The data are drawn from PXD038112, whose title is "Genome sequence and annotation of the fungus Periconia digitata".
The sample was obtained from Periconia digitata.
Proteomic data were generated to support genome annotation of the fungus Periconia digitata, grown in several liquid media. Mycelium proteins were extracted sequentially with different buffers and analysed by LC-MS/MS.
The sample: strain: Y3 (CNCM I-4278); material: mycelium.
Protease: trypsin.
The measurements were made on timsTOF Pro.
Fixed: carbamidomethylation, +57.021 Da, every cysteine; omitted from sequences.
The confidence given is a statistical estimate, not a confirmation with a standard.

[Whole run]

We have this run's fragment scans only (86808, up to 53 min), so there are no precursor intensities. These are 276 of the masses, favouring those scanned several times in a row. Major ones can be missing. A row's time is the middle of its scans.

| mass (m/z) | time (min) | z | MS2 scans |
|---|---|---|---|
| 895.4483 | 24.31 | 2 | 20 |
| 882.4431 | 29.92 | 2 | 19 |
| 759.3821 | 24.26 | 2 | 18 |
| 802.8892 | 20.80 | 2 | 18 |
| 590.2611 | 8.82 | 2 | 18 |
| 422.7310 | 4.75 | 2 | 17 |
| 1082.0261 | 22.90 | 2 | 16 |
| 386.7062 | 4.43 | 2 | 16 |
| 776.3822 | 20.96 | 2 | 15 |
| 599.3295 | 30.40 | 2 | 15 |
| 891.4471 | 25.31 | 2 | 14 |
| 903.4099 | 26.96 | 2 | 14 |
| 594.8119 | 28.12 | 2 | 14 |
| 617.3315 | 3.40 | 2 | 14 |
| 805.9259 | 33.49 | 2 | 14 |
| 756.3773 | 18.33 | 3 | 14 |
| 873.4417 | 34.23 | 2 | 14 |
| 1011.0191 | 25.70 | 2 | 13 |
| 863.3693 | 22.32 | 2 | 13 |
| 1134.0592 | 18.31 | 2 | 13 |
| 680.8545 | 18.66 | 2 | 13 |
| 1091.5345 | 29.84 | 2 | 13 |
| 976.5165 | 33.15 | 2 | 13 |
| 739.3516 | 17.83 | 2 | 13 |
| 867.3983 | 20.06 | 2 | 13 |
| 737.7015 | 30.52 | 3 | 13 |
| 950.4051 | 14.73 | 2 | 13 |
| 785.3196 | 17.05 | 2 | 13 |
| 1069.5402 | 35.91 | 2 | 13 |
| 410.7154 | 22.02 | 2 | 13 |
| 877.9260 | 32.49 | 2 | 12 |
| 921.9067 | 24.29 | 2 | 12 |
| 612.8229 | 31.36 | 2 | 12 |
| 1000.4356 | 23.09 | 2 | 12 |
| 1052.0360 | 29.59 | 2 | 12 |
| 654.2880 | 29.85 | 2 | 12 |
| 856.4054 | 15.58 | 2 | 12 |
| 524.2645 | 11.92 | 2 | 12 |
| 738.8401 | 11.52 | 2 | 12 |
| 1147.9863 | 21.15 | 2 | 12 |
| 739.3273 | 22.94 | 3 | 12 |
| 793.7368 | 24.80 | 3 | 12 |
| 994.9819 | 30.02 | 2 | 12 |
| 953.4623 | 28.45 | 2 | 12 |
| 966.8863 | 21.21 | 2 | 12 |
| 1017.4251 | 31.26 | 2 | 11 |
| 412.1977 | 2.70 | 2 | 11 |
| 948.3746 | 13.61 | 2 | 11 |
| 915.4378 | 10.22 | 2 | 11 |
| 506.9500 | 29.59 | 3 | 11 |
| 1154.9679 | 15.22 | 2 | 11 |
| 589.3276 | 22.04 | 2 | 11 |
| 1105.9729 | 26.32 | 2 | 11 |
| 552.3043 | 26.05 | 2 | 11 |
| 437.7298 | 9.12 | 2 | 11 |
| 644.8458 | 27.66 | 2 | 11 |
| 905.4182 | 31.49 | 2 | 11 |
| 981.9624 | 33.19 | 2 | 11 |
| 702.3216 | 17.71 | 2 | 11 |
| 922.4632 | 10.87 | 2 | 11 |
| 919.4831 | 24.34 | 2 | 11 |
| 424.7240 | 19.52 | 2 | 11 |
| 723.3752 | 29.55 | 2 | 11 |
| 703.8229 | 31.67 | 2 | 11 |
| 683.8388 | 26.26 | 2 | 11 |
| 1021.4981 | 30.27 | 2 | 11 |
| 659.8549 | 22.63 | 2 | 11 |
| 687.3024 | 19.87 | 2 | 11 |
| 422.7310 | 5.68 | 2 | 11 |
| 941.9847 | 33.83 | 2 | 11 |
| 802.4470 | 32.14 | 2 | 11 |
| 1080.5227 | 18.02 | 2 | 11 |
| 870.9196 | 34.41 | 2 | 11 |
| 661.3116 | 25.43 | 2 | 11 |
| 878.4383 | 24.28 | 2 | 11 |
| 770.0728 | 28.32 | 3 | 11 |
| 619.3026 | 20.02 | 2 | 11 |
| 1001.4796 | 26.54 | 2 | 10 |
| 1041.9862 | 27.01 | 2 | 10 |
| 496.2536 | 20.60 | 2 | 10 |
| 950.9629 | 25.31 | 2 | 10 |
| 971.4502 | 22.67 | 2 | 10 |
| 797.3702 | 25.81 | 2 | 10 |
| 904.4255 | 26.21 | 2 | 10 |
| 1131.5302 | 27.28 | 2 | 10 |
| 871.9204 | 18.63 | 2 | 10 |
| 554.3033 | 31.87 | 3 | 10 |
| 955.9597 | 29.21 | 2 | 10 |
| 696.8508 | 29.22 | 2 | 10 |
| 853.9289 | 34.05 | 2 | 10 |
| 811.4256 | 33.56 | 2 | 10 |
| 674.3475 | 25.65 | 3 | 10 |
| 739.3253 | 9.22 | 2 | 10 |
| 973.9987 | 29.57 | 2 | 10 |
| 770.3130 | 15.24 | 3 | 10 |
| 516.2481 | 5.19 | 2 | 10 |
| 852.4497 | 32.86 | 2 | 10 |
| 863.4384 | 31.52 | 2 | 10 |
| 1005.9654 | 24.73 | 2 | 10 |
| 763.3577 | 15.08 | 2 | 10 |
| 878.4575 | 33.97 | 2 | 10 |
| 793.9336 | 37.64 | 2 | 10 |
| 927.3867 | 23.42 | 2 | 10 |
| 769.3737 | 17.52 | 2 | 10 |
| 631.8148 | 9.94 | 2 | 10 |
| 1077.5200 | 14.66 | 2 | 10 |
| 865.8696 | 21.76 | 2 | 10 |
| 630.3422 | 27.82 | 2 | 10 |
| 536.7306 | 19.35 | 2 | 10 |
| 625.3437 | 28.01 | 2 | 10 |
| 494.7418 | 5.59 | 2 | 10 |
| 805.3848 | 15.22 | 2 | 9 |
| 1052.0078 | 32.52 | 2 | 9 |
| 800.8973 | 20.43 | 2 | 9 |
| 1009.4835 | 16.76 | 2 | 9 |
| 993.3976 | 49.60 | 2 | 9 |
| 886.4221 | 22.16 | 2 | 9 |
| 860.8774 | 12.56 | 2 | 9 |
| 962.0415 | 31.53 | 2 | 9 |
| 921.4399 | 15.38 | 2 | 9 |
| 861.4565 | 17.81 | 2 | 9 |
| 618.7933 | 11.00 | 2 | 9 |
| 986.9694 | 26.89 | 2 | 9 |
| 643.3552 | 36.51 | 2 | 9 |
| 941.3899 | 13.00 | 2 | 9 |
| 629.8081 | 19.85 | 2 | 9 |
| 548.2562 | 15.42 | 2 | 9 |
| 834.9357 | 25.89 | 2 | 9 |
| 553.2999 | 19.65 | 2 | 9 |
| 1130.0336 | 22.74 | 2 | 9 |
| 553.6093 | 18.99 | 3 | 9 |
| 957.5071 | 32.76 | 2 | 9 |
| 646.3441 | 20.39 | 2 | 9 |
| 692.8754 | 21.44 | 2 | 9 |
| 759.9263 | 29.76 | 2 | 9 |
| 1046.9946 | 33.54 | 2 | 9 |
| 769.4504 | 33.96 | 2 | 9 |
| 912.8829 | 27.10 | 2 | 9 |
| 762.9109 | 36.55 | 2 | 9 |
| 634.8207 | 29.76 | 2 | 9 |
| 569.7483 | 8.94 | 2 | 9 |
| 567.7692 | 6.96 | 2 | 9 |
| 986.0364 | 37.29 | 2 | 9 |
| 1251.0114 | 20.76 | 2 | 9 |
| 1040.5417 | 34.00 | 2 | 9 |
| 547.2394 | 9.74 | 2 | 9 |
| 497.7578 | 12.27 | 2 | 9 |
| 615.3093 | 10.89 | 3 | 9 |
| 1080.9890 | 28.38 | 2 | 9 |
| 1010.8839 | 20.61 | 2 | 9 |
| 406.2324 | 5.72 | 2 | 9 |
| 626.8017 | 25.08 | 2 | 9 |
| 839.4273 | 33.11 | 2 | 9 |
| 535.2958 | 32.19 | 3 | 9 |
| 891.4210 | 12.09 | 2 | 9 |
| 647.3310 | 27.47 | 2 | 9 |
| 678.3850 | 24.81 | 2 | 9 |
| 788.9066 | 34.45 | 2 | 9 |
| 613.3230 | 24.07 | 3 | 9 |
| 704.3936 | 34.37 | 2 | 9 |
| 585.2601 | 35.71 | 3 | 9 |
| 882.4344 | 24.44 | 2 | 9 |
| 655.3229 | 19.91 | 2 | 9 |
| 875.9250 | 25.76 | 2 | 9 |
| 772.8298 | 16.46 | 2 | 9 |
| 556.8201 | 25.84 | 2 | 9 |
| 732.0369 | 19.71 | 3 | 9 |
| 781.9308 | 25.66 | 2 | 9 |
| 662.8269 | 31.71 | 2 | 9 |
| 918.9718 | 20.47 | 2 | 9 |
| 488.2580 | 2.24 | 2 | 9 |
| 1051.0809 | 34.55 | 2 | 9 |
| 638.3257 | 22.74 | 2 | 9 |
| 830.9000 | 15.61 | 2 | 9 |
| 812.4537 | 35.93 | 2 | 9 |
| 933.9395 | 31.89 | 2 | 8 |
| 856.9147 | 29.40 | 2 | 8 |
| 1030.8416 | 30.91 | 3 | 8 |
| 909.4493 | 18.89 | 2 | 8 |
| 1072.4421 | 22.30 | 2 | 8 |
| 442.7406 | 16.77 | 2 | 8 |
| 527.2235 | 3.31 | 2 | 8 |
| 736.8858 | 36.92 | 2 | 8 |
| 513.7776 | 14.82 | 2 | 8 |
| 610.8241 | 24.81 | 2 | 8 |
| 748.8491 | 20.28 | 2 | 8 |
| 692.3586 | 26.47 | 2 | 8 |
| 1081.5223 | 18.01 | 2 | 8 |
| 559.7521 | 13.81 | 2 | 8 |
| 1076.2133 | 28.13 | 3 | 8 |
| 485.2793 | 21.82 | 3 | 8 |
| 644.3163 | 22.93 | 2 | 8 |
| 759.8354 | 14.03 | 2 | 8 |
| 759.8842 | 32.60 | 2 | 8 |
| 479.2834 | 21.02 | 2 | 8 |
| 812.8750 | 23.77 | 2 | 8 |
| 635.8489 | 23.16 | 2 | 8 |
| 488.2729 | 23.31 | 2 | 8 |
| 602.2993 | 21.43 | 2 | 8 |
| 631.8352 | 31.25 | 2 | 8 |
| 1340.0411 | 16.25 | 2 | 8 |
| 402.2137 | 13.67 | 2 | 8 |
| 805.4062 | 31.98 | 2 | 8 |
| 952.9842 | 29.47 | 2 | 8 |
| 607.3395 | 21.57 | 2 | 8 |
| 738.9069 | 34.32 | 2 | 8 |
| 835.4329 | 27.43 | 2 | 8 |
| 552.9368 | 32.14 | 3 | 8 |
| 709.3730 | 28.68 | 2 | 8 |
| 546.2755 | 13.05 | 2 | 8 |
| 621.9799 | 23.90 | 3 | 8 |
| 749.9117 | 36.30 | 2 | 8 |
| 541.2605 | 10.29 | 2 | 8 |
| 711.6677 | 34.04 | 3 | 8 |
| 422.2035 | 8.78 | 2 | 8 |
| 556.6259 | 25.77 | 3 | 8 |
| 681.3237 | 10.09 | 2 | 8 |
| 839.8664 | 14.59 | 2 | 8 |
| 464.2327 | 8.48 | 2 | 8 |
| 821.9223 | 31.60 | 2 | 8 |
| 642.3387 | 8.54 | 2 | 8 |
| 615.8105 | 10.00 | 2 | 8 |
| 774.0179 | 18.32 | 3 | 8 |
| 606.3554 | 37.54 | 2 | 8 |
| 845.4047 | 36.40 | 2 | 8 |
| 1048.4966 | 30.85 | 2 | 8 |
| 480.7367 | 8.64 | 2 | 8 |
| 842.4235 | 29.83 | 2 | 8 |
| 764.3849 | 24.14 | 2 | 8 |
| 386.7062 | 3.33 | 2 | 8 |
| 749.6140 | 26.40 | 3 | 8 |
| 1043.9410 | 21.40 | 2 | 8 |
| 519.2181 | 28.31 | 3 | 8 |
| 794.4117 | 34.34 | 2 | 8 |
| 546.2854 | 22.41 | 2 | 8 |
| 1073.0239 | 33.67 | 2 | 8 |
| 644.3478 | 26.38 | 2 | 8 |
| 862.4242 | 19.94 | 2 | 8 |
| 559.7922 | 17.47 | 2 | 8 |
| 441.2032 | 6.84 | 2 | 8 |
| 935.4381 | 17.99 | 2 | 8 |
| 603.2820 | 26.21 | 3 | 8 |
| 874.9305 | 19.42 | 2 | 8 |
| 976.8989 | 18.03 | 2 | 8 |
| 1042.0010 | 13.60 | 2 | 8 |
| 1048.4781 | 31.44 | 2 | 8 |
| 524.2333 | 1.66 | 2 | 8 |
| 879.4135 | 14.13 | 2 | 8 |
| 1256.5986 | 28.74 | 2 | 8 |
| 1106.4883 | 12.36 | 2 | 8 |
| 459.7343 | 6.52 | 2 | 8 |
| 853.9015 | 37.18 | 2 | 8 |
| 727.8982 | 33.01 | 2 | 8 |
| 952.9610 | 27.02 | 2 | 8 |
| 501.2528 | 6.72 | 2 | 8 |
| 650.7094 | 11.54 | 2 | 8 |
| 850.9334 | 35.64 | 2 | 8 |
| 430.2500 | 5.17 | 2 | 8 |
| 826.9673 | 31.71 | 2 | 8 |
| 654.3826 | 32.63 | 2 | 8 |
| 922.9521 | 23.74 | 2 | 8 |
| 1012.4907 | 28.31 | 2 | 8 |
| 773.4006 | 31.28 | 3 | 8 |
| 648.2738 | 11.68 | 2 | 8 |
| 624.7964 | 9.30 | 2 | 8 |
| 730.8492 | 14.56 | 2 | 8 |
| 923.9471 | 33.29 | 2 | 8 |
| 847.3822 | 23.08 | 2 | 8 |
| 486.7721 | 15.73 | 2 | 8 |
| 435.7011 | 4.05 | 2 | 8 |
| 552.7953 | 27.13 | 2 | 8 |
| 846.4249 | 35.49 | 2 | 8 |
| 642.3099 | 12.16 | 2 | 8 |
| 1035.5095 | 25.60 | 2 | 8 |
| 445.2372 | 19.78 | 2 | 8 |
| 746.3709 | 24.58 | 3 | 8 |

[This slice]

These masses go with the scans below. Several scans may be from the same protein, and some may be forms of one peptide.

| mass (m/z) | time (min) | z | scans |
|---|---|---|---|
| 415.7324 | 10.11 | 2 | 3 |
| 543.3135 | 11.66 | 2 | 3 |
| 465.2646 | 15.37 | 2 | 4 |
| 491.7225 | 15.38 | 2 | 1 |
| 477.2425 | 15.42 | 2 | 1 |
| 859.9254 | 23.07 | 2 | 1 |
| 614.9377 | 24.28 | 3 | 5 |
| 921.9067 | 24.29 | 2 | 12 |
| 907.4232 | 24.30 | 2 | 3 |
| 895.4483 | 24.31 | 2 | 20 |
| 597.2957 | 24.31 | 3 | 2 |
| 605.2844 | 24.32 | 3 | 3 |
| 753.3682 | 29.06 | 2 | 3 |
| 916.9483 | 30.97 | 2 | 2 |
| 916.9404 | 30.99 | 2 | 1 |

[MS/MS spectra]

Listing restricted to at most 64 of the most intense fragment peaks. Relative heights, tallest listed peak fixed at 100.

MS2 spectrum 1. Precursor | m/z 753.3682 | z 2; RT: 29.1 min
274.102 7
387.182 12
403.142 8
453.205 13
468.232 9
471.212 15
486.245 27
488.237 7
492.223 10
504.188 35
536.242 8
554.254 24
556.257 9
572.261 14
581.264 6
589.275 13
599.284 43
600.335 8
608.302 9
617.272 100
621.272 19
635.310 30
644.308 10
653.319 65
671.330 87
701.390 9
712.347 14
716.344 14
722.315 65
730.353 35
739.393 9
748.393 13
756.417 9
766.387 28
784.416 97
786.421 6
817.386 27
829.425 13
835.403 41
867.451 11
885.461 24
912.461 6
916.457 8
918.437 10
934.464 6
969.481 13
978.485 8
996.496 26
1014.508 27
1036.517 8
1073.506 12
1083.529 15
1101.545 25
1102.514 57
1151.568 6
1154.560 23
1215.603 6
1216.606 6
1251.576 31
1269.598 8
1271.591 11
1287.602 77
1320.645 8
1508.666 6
Peak assignments: 492.223 y5 | 621.272 y6 | 722.315 y7 | 835.403 y8 | 934.464 y9 | 1320.645 y13 | 471.212 b5 | 572.261 b6 | 671.330 b7 | 784.416 b8 | 885.461 b9 | 1014.508 b10 | 1101.545 b11 | 1287.602 b13 | 387.182 y4-H2O | 817.386 y8-H2O | 916.457 y9-H2O | 453.205 b5-H2O | 554.254 b6-H2O | 653.319 b7-H2O | 867.451 b9-H2O | 996.496 b10-H2O | 1083.529 b11-H2O | 1154.560 b12-H2O | 1269.598 b13-H2O | 756.417 a8 | 274.102 internal SAD | 403.142 internal ESAD
Likeliest peptide: ANPSTTVITESADIS
Estimated probability: 0.99
From: NAD(P)-binding protein (PDIGIT_LOCUS2719, A0A9W4XR56)

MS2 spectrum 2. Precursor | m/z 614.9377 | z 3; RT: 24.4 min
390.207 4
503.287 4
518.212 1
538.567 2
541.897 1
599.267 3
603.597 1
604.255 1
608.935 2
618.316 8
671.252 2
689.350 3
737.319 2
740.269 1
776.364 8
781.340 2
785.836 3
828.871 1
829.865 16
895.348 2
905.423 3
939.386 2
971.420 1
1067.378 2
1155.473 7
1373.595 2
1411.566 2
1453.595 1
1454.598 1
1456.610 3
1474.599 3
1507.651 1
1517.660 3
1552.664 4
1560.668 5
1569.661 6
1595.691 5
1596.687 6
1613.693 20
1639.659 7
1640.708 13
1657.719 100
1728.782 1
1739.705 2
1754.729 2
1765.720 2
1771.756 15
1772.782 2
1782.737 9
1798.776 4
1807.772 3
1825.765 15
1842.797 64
Peak assignments: 390.207 y3 | 503.287 y4 | 618.316 y5 | 689.350 y6 | 737.319 y13(2+) | 1560.668 y14 | 1657.719 y15 | 1771.756 y16 | 1453.595 b14 | 1456.610 y13-NH3 | 1754.729 y16-NH3 | 608.935 p-H2O(3+) | 1842.797 p | 1454.598 b14+i
Likeliest peptide: ANPSTTVITESADISQR plus an iron(III) ion in place of three protons (+52.911 Da), site not determined
Estimated probability: 0.90
From: NAD(P)-binding protein (PDIGIT_LOCUS2719, A0A9W4XR56)

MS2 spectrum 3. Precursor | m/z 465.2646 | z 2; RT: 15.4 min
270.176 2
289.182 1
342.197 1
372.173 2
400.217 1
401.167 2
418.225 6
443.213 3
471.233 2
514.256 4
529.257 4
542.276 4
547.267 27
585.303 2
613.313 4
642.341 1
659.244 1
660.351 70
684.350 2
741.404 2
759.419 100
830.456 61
Peak assignments: 289.182 y3 | 418.225 y4 | 547.267 y5 | 660.351 y6 | 759.419 y7 | 830.456 y8 | 270.176 b3 | 400.217 y4-H2O | 529.257 y5-H2O | 642.341 y6-H2O | 741.404 y7-H2O | 342.197 internal VLE | 372.173 internal LEE | 443.213 internal LEEA
Likeliest peptide: VAVLEEAAK
Estimated probability: 0.99
From: NAD(P)-binding protein (PDIGIT_LOCUS2719, A0A9W4XR56)

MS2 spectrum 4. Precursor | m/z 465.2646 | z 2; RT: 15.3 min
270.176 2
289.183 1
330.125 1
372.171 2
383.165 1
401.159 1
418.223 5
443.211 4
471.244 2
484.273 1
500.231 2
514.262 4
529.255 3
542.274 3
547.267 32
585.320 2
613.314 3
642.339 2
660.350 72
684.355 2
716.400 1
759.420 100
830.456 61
Same precursor as scan 3 and at about the same time. Recurring here: that scan's b3, y3, y4, y5, y6, y7 and y8.
Peak assignments: 289.183 y3 | 418.223 y4 | 547.267 y5 | 660.350 y6 | 759.420 y7 | 830.456 y8 | 270.176 b3 | 529.255 y5-H2O | 642.339 y6-H2O | 330.125 internal EEA | 372.171 internal LEE | 443.211 internal LEEA | 471.244 internal VLEE
Likeliest peptide: VAVLEEAAK
Estimated probability: 0.99
From: NAD(P)-binding protein (PDIGIT_LOCUS2719, A0A9W4XR56)

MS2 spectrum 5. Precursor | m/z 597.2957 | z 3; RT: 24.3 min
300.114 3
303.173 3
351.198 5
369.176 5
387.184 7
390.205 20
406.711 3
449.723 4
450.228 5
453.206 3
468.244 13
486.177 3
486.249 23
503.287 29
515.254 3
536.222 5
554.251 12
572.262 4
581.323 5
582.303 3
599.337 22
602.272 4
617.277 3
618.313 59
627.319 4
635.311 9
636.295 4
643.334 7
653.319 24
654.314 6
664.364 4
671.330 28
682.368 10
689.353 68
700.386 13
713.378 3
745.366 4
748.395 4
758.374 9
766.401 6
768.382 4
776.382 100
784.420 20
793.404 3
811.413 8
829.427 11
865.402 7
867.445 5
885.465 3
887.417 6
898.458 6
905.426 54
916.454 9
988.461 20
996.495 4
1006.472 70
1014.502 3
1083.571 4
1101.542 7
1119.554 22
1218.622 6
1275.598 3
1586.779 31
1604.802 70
Compared with scan 2, the neutral mass is about 52.93 Da lighter. Shared peaks include that scan's y3, y4, y5 and y6. Moved by the same mass: scan 2's y15 to 1604.802.
Peak assignments: 303.173 y2 | 390.205 y3 | 503.287 y4 | 618.313 y5 | 689.353 y6 | 776.382 y7 | 905.426 y8 | 1006.472 y9 | 1119.554 y10 | 1218.622 y11 | 1604.802 y15 | 572.262 b6 | 671.330 b7 | 784.420 b8 | 885.465 b9 | 1014.502 b10 | 1101.542 b11 | 758.374 y7-H2O | 887.417 y8-H2O | 988.461 y9-H2O | 745.366 y14-H2O(2+) | 1586.779 y15-H2O | 453.206 b5-H2O | 554.251 b6-H2O | 653.319 b7-H2O | 766.401 b8-H2O | 867.445 b9-H2O | 996.495 b10-H2O | 643.334 a7 | 387.184 internal PSTT | 486.249 internal PSTTV | 599.337 internal PSTTVI
Likeliest peptide: ANPSTTVITESADISQR
Estimated probability: 0.99
From: NAD(P)-binding protein (PDIGIT_LOCUS2719, A0A9W4XR56)

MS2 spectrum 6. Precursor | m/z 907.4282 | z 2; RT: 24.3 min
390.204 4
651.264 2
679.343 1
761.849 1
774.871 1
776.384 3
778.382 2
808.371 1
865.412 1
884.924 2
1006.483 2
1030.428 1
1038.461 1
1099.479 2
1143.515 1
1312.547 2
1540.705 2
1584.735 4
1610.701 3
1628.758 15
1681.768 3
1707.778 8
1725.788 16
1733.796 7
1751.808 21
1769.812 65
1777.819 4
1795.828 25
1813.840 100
Peak assignments: 390.204 y3 | 776.384 y7 | 1030.428 y9 | 1143.515 y10 | 1628.758 y15 | 1038.461 b10 | 1725.788 y16-NH3 | 1813.840 p
Likeliest peptide: ANPSTTVITESADISQR with an aluminium ion in place of three protons (+23.958 Da); the site is not settled
Estimated probability: 0.40
Runners-up: another sequence or form (0.60)
From: NAD(P)-binding protein (PDIGIT_LOCUS2719, A0A9W4XR56), if the peptide is right

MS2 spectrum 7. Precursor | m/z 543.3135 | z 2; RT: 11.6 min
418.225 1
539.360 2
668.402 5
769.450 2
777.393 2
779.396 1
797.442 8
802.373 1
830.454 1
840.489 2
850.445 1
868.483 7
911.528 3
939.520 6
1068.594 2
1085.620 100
Peak assignments: 418.225 y4 | 830.454 y8 | 539.360 b5 | 668.402 b6 | 797.442 b7 | 868.483 b8 | 939.520 b9 | 769.450 a7 | 840.489 a8 | 1085.620 p
Likeliest peptide: RVAVLEEAAK
Estimated probability: 0.99
From: NAD(P)-binding protein (PDIGIT_LOCUS2719, A0A9W4XR56)

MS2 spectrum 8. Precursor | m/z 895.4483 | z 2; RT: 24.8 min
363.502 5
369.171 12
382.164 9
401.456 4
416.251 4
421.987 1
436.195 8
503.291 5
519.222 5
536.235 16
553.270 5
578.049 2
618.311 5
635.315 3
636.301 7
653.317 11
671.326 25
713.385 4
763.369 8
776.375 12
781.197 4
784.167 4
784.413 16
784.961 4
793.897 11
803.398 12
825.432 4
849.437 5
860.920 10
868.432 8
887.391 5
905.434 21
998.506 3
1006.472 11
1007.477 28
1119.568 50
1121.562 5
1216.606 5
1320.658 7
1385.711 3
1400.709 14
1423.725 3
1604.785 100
The same neutral mass as scan 5, at another charge and at about the same time. Recurring here: scan 5's b8, y4, y5, y7, y8, y9, y10 and y15.
Peak assignments: 503.291 y4 | 618.311 y5 | 776.375 y7 | 905.434 y8 | 1006.472 y9 | 1119.568 y10 | 1604.785 y15 | 671.326 b7 | 784.413 b8 | 1400.709 b14 | 793.897 y15-H2O(2+) | 653.317 b7-H2O | 868.432 b9-NH3
Likeliest peptide: ANPSTTVITESADISQR
Estimated probability: 0.99
From: NAD(P)-binding protein (PDIGIT_LOCUS2719, A0A9W4XR56)

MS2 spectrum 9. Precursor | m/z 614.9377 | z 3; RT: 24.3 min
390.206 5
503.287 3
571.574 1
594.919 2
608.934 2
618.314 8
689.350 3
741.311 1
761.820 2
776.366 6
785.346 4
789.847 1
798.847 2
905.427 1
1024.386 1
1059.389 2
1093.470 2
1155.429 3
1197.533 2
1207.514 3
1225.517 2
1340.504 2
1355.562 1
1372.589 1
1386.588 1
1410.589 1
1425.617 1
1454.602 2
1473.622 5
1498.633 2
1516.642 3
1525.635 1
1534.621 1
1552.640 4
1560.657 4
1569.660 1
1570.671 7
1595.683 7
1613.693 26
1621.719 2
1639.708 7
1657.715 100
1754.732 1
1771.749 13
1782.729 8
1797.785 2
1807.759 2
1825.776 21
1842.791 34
The same precursor as scan 2 and at about the same time. Recurring here: that scan's y3, y4, y5, y6, y14, y15 and y16.
Peak assignments: 390.206 y3 | 503.287 y4 | 618.314 y5 | 689.350 y6 | 1059.389 y9 | 1372.589 y12 | 1473.622 y13 | 1560.657 y14 | 1657.715 y15 | 1771.749 y16 | 1340.504 b13 | 1155.429 y10-NH3 | 1355.562 y12-NH3 | 1639.708 y15-H2O | 1754.732 y16-NH3 | 608.934 p-H2O(3+) | 1842.791 p
Likeliest peptide: ANPSTTVITESADISQR and an iron(III) ion in place of three protons (+52.911 Da), position not fixed by the fragments
Estimated probability: 0.90
From: NAD(P)-binding protein (PDIGIT_LOCUS2719, A0A9W4XR56)

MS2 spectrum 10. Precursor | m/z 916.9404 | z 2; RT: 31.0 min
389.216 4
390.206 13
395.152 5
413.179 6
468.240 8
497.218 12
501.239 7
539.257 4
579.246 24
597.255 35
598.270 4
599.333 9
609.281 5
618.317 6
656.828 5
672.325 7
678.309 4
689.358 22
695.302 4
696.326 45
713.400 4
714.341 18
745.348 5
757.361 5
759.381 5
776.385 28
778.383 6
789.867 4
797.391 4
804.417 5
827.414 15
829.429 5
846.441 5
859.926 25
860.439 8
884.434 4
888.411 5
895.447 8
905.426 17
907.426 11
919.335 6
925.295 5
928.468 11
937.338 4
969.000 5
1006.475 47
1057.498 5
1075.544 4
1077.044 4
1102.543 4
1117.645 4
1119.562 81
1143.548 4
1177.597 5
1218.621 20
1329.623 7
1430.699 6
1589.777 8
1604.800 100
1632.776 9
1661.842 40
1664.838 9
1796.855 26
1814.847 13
Relative to scan 8, the neutral mass is about 42.98 Da heavier. The peaks in common include scan 8's y5, y7, y8, y9, y10 and y15. Shifted by that mass: that scan's b8 to 827.414.
Peak assignments: 390.206 y3 | 618.317 y5 | 689.358 y6 | 776.385 y7 | 905.426 y8 | 1006.475 y9 | 1119.562 y10 | 1218.621 y11 | 1604.800 y15 | 859.926 y16(2+) | 413.179 b4 | 714.341 b7 | 827.414 b8 | 928.468 b9 | 1057.498 b10 | 672.325 y6-NH3 | 888.411 y8-NH3 | 1102.543 y10-NH3 | 597.255 b6-H2O | 696.326 b7-H2O | 599.333 internal PSTTVI
Likeliest peptide: [+43.0058]-ANPSTTVITESADISQR
Estimated probability: 0.90
From: NAD(P)-binding protein (PDIGIT_LOCUS2719, A0A9W4XR56)

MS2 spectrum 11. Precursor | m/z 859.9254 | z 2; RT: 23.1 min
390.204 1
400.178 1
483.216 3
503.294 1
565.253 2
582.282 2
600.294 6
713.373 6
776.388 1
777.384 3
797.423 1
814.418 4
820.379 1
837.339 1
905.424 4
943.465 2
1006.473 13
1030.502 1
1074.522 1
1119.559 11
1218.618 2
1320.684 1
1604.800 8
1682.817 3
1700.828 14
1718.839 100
Compared with scan 5, the neutral mass is about 71.03 Da lighter. The peaks in common include scan 5's y3, y4, y7, y8, y9, y10, y11 and y15. Shifted by that mass: that scan's b7 to 600.294 (b6 here), b9 to 814.418 (b8 here), b10 to 943.465 (b9 here), b11 to 1030.502 (b10 here).
Peak assignments: 390.204 y3 | 503.294 y4 | 776.388 y7 | 905.424 y8 | 1006.473 y9 | 1119.559 y10 | 1218.618 y11 | 1604.800 y15 | 400.178 b4 | 600.294 b6 | 713.373 b7 | 814.418 b8 | 943.465 b9 | 1030.502 b10 | 483.216 b5-H2O | 582.282 b6-H2O | 1718.839 p
Likeliest peptide: NPSTTVITESADISQR
Estimated probability: 0.99
From: NAD(P)-binding protein (PDIGIT_LOCUS2719, A0A9W4XR56)

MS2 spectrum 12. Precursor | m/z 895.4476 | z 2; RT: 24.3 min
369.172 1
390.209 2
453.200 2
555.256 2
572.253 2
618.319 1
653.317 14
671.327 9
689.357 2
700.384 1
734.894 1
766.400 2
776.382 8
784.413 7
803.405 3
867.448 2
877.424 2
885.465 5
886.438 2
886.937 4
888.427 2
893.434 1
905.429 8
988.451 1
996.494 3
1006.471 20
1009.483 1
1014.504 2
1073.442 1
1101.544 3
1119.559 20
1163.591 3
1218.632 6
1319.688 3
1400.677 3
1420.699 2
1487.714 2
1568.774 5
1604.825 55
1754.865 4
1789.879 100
Same precursor as scan 8. Shared peaks include scan 8's b7, b8, y5, y7, y8, y9 and y10.
Peak assignments: 390.209 y3 | 618.319 y5 | 689.357 y6 | 776.382 y7 | 905.429 y8 | 1006.471 y9 | 1119.559 y10 | 1218.632 y11 | 1319.688 y12 | 1604.825 y15 | 671.327 b7 | 784.413 b8 | 885.465 b9 | 1014.504 b10 | 1101.544 b11 | 1400.677 b14 | 1487.714 b15 | 988.451 y9-H2O | 653.317 b7-H2O | 766.400 b8-H2O | 867.448 b9-H2O | 996.494 b10-H2O | 886.438 p-H2O(2+) | 886.937 p-NH3(2+) | 1789.879 p
Likeliest peptide: ANPSTTVITESADISQR
Estimated probability: 0.99
From: NAD(P)-binding protein (PDIGIT_LOCUS2719, A0A9W4XR56)

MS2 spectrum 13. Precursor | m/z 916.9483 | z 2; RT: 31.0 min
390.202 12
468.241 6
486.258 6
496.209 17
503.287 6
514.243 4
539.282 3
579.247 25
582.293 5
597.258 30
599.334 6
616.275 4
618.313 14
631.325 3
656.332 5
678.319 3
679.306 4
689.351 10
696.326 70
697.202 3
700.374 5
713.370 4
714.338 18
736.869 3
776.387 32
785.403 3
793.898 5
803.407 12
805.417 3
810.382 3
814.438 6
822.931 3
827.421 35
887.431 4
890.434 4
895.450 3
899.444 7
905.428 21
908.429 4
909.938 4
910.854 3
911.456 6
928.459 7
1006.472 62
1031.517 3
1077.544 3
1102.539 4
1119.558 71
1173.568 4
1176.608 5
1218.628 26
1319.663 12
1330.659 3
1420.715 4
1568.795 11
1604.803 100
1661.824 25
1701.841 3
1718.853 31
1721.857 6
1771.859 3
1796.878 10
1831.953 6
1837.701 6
Same precursor as scan 10 and at about the same time. Recurring here: scan 10's y5, y6, y7, y8, y9, y10, y11 and y15.
Peak assignments: 390.202 y3 | 503.287 y4 | 618.313 y5 | 689.351 y6 | 776.387 y7 | 905.428 y8 | 1006.472 y9 | 1119.558 y10 | 1218.628 y11 | 1319.663 y12 | 1420.715 y13 | 1604.803 y15 | 1718.853 y16 | 714.338 b7 | 827.421 b8 | 928.459 b9 | 486.258 y4-NH3 | 887.431 y8-H2O | 1102.539 y10-NH3 | 793.898 y15-H2O(2+) | 1701.841 y16-NH3 | 496.209 b5-H2O | 597.258 b6-H2O | 696.326 b7-H2O | 810.382 b8-NH3 | 911.456 b9-NH3 | 908.429 p-NH3(2+) | 599.334 internal PSTTVI
Likeliest peptide: [+43.0058]-ANPSTTVITESADISQR
Estimated probability: 0.90
From: NAD(P)-binding protein (PDIGIT_LOCUS2719, A0A9W4XR56)

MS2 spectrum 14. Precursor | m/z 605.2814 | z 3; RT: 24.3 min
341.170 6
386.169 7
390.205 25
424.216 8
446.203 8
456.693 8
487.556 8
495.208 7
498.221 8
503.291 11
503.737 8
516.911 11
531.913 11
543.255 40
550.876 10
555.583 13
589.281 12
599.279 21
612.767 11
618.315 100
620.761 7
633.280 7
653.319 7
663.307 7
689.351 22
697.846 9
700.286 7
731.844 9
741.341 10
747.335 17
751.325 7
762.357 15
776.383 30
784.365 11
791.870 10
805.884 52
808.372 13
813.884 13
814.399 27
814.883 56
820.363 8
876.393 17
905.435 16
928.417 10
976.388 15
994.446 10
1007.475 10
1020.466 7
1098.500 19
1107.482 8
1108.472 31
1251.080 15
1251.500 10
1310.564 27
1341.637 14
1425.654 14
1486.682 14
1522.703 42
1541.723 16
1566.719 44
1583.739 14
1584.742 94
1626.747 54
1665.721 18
Peak assignments: no ion series assigned
Likeliest peptide: unknown

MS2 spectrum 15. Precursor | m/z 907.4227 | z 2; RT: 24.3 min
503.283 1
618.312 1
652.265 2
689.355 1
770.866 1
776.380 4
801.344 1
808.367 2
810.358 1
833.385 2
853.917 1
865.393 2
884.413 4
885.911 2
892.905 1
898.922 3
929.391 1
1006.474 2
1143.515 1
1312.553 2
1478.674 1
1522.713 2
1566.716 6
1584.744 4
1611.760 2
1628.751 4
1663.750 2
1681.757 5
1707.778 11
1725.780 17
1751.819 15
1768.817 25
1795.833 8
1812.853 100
Peak assignments: 503.283 y4 | 618.312 y5 | 689.355 y6 | 776.380 y7 | 929.391 y8 | 1143.515 y10 | 1628.751 y15 | 1611.760 y15-NH3 | 1725.780 y16-NH3 | 898.922 p-NH3(2+)
Likeliest peptide: ANPSTTVITESADISQR with an aluminium ion in place of three protons (+23.958 Da) (unlocalised)
Estimated probability: 0.40
Runners-up: another sequence or form (0.60)
From: NAD(P)-binding protein (PDIGIT_LOCUS2719, A0A9W4XR56), if the peptide is right

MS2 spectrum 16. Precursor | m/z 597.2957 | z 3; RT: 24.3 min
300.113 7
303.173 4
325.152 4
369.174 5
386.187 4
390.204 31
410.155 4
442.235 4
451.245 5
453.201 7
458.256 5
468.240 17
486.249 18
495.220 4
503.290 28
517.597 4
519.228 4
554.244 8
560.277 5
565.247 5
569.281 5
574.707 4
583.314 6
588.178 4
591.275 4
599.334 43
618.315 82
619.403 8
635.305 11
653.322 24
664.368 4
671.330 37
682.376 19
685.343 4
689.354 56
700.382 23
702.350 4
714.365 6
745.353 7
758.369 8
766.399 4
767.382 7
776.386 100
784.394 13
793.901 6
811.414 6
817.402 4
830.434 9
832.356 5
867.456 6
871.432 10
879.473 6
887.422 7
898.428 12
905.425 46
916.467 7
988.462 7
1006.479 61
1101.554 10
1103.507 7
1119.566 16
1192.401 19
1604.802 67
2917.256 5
The same precursor as scan 5 and at about the same time. The peaks in common include that scan's y4, y5, y6, y7, y8, y9, y10 and y15.
Peak assignments: 303.173 y2 | 390.204 y3 | 503.290 y4 | 618.315 y5 | 689.354 y6 | 776.386 y7 | 905.425 y8 | 1006.479 y9 | 1119.566 y10 | 560.277 y10(2+) | 1604.802 y15 | 671.330 b7 | 758.369 y7-H2O | 887.422 y8-H2O | 988.462 y9-H2O | 495.220 y9-NH3(2+) | 702.350 y13-NH3(2+) | 793.901 y15-H2O(2+) | 453.201 b5-H2O | 554.244 b6-H2O | 653.322 b7-H2O | 766.399 b8-H2O | 767.382 b8-NH3 | 867.456 b9-H2O | 486.249 internal PSTTV | 599.334 internal PSTTVI
Likeliest peptide: ANPSTTVITESADISQR
Estimated probability: 0.99
From: NAD(P)-binding protein (PDIGIT_LOCUS2719, A0A9W4XR56)

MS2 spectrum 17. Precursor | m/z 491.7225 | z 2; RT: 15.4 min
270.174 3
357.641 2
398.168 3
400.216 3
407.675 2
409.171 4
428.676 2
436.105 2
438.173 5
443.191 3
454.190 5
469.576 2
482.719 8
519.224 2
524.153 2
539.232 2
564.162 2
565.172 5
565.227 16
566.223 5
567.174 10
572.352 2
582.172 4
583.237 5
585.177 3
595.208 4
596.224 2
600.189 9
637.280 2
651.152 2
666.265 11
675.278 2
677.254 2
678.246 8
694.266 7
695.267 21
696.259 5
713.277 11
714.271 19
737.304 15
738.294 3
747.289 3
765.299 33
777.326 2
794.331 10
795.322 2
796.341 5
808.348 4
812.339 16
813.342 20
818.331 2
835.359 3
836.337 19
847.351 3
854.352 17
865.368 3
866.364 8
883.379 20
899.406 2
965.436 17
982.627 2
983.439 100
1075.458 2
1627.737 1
Compared with scan 3, the neutral mass is about 52.92 Da heavier. Shifted by that mass: that scan's y5 to 600.189, y6 to 713.277, y7 to 812.339, y8 to 883.379.
Peak assignments: 600.189 y5 | 713.277 y6 | 812.339 y7 | 883.379 y8 | 565.227 b5 | 694.266 b6 | 765.299 b7 | 836.337 b8 | 400.216 y4-H2O | 582.172 y5-H2O | 695.267 y6-H2O | 696.259 y6-NH3 | 794.331 y7-H2O | 795.322 y7-NH3 | 398.168 y7-NH3(2+) | 865.368 y8-H2O | 866.364 y8-NH3 | 747.289 b7-H2O | 818.331 b8-H2O | 737.304 a7 | 808.348 a8 | 482.719 p-H2O(2+)
Likeliest peptide: VAVLEEAAK with an iron(III) ion in place of three protons (+52.911 Da); the site is not settled
Estimated probability: 0.90
From: NAD(P)-binding protein (PDIGIT_LOCUS2719, A0A9W4XR56)

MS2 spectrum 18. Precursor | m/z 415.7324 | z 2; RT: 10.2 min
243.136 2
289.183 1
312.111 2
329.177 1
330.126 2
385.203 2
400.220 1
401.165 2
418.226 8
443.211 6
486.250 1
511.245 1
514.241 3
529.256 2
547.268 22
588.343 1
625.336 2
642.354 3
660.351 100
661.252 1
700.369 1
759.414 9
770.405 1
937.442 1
Against scan 3, this peptide measures about 99.06 Da lighter. The peaks in common include that scan's y3, y4, y5, y6 and y7.
Peak assignments: 289.183 y3 | 418.226 y4 | 547.268 y5 | 660.351 y6 | 759.414 y7 | 400.220 y4-H2O | 529.256 y5-H2O | 330.126 internal EEA | 401.165 internal EEAA | 443.211 internal LEEA
Likeliest peptide: AVLEEAAK
Estimated probability: 0.99
From: NAD(P)-binding protein (PDIGIT_LOCUS2719, A0A9W4XR56)

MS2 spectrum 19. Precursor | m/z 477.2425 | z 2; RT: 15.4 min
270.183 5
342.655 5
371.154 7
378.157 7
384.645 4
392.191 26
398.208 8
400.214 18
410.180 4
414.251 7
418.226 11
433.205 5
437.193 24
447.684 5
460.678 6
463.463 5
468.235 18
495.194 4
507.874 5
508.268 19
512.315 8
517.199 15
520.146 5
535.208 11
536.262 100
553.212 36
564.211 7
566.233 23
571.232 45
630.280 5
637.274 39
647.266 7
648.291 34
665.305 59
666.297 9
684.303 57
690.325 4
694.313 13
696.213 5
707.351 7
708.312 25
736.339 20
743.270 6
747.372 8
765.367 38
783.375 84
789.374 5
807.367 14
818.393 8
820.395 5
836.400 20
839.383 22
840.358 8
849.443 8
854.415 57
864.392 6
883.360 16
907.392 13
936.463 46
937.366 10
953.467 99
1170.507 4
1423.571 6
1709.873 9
Relative to scan 3, the neutral mass is about 23.96 Da heavier. Recurring here: scan 3's b3 and y4. Shifted by that mass: that scan's y5 to 571.232, y6 to 684.303, y7 to 783.375, y8 to 854.415.
Peak assignments: 418.226 y4 | 571.232 y5 | 684.303 y6 | 342.655 y6(2+) | 783.375 y7 | 392.191 y7(2+) | 854.415 y8 | 270.183 b3 | 536.262 b5 | 665.305 b6 | 736.339 b7 | 807.367 b8 | 400.214 y4-H2O | 553.212 y5-H2O | 666.297 y6-H2O | 765.367 y7-H2O | 836.400 y8-H2O | 789.374 b8-H2O | 508.268 a5 | 468.235 p-H2O(2+) | 437.193 internal AVLE[+23.9581]
Likeliest peptide: VAVLEEAAK with an aluminium ion in place of three protons (+23.958 Da); the site is not settled
Estimated probability: 0.90
From: NAD(P)-binding protein (PDIGIT_LOCUS2719, A0A9W4XR56)

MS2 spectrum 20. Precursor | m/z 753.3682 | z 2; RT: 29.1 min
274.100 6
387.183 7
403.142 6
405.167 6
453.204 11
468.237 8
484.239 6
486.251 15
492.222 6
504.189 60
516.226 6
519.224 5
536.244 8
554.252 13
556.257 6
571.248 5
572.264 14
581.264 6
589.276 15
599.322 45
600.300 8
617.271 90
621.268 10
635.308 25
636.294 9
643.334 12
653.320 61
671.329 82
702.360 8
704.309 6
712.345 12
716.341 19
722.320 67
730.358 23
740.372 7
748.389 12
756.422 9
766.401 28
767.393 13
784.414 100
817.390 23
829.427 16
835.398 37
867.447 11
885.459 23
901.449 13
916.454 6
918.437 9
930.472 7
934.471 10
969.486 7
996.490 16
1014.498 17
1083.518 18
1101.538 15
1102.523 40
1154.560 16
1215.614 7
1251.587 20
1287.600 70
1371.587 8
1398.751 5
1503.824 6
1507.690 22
Same precursor as scan 1 and at about the same time. Recurring here: scan 1's b10, b11, b13, y5, y6, y7, y8 and y9.
Peak assignments: 492.222 y5 | 621.268 y6 | 722.320 y7 | 835.398 y8 | 934.471 y9 | 572.264 b6 | 671.329 b7 | 784.414 b8 | 885.459 b9 | 1014.498 b10 | 1101.538 b11 | 1287.600 b13 | 387.183 y4-H2O | 704.309 y7-H2O | 817.390 y8-H2O | 916.454 y9-H2O | 453.204 b5-H2O | 554.252 b6-H2O | 653.320 b7-H2O | 766.401 b8-H2O | 767.393 b8-NH3 | 867.447 b9-H2O | 996.490 b10-H2O | 1083.518 b11-H2O | 1154.560 b12-H2O | 643.334 a7 | 756.422 a8 | 274.100 internal SAD | 403.142 internal ESAD | 486.251 internal PSTTV
Likeliest peptide: ANPSTTVITESADIS
Estimated probability: 0.99
From: NAD(P)-binding protein (PDIGIT_LOCUS2719, A0A9W4XR56)

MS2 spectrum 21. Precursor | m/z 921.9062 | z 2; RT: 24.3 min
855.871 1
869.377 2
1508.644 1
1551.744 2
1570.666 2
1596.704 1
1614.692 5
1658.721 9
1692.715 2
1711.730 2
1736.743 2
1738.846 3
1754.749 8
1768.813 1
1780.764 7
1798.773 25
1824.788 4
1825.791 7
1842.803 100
Peak assignments: 1754.749 y16-NH3 | 1842.803 p
Likeliest peptide: ANPSTTVITESADISQR, carrying an iron(III) ion in place of three protons (+52.911 Da) at an undetermined site
Estimated probability: 0.25
Runners-up: another sequence or form (0.75)
From: NAD(P)-binding protein (PDIGIT_LOCUS2719, A0A9W4XR56), if the peptide is right

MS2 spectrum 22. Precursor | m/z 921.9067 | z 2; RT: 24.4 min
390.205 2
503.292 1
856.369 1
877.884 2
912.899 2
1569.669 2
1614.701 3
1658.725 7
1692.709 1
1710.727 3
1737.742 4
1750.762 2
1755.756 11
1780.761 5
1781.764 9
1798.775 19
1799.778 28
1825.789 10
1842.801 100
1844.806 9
Peak assignments: 390.205 y3 | 503.292 y4 | 877.884 y16-NH3(2+) | 912.899 p-H2O(2+) | 1842.801 p
Likeliest peptide: ANPSTTVITESADISQR and an iron(III) ion in place of three protons (+52.911 Da), position not fixed by the fragments
Estimated probability: 0.40
Runners-up: another sequence or form (0.60)
From: NAD(P)-binding protein (PDIGIT_LOCUS2719, A0A9W4XR56), if the peptide is right

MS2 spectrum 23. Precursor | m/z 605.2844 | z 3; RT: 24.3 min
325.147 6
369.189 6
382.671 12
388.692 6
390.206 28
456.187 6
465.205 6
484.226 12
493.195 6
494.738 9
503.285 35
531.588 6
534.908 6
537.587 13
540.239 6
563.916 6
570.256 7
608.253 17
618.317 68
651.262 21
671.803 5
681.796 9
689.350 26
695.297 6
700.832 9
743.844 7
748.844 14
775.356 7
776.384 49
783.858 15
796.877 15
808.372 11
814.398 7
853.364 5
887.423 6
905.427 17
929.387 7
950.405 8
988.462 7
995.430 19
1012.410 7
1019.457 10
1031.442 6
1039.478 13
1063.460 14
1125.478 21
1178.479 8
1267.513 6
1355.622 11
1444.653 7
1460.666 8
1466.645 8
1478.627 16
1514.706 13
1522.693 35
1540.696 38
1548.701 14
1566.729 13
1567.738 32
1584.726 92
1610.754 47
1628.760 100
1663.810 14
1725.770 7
Peak assignments: 390.206 y3 | 503.285 y4 | 618.317 y5 | 689.350 y6 | 776.384 y7 | 388.692 y7(2+) | 929.387 y8 | 465.205 y8(2+) | 1444.653 y13 | 1628.760 y15 | 1125.478 b11 | 456.187 y8-H2O(2+) | 1012.410 y9-H2O | 1514.706 y14-NH3 | 1610.754 y15-H2O | 1725.770 y16-NH3
Likeliest peptide: ANPSTTVITESADISQR plus an aluminium ion in place of three protons (+23.958 Da), site not determined
Estimated probability: 0.40
Runners-up: another sequence or form (0.60)
From: NAD(P)-binding protein (PDIGIT_LOCUS2719, A0A9W4XR56), if the peptide is right

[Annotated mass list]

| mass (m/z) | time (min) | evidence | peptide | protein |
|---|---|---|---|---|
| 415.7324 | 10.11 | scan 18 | AVLEEAAK | NAD(P)-binding protein (A0A9W4XR56) |
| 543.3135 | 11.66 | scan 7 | RVAVLEEAAK | NAD(P)-binding protein (A0A9W4XR56) |
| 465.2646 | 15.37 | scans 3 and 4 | VAVLEEAAK | NAD(P)-binding protein (A0A9W4XR56) |
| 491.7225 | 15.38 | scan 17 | VAVLEEAAK and an iron(III) ion in place of three protons (+52.911 Da), position not fixed by the fragments | NAD(P)-binding protein (A0A9W4XR56) |
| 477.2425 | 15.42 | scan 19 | VAVLEEAAK, carrying an aluminium ion in place of three protons (+23.958 Da) at an undetermined site | NAD(P)-binding protein (A0A9W4XR56) |
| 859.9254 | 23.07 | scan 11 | NPSTTVITESADISQR | NAD(P)-binding protein (A0A9W4XR56) |
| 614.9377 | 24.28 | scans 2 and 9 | ANPSTTVITESADISQR with an iron(III) ion in place of three protons (+52.911 Da); the site is not settled | NAD(P)-binding protein (A0A9W4XR56) |
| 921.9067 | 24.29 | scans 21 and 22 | ANPSTTVITESADISQR with an iron(III) ion in place of three protons (+52.911 Da); the site is not settled (only a guess) | NAD(P)-binding protein (A0A9W4XR56), if the peptide is right |
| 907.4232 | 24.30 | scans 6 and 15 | ANPSTTVITESADISQR plus an aluminium ion in place of three protons (+23.958 Da), site not determined (only a guess) | NAD(P)-binding protein (A0A9W4XR56), if the peptide is right |
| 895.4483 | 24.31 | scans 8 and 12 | ANPSTTVITESADISQR | NAD(P)-binding protein (A0A9W4XR56) |
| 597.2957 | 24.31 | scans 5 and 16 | ANPSTTVITESADISQR | NAD(P)-binding protein (A0A9W4XR56) |
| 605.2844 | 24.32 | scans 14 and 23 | ANPSTTVITESADISQR and an aluminium ion in place of three protons (+23.958 Da), position not fixed by the fragments (only a guess) | NAD(P)-binding protein (A0A9W4XR56), if the peptide is right |
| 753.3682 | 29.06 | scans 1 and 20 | ANPSTTVITESADIS | NAD(P)-binding protein (A0A9W4XR56) |
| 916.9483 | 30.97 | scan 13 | [+43.0058]-ANPSTTVITESADISQR | NAD(P)-binding protein (A0A9W4XR56) |
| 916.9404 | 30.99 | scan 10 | [+43.0058]-ANPSTTVITESADISQR | NAD(P)-binding protein (A0A9W4XR56) |

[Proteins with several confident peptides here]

- Scans 1, 2, 3, 4, 5, 7, 8, 9, 10, 11, 12, 13, 16, 17, 18, 19 and 20: 6 peptides of NAD(P)-binding protein (PDIGIT_LOCUS2719, A0A9W4XR56). These scans cover residues 74-83 and 88-104 of its 295 residues. Scans 6, 15, 21, 22 and 23 may belong here too.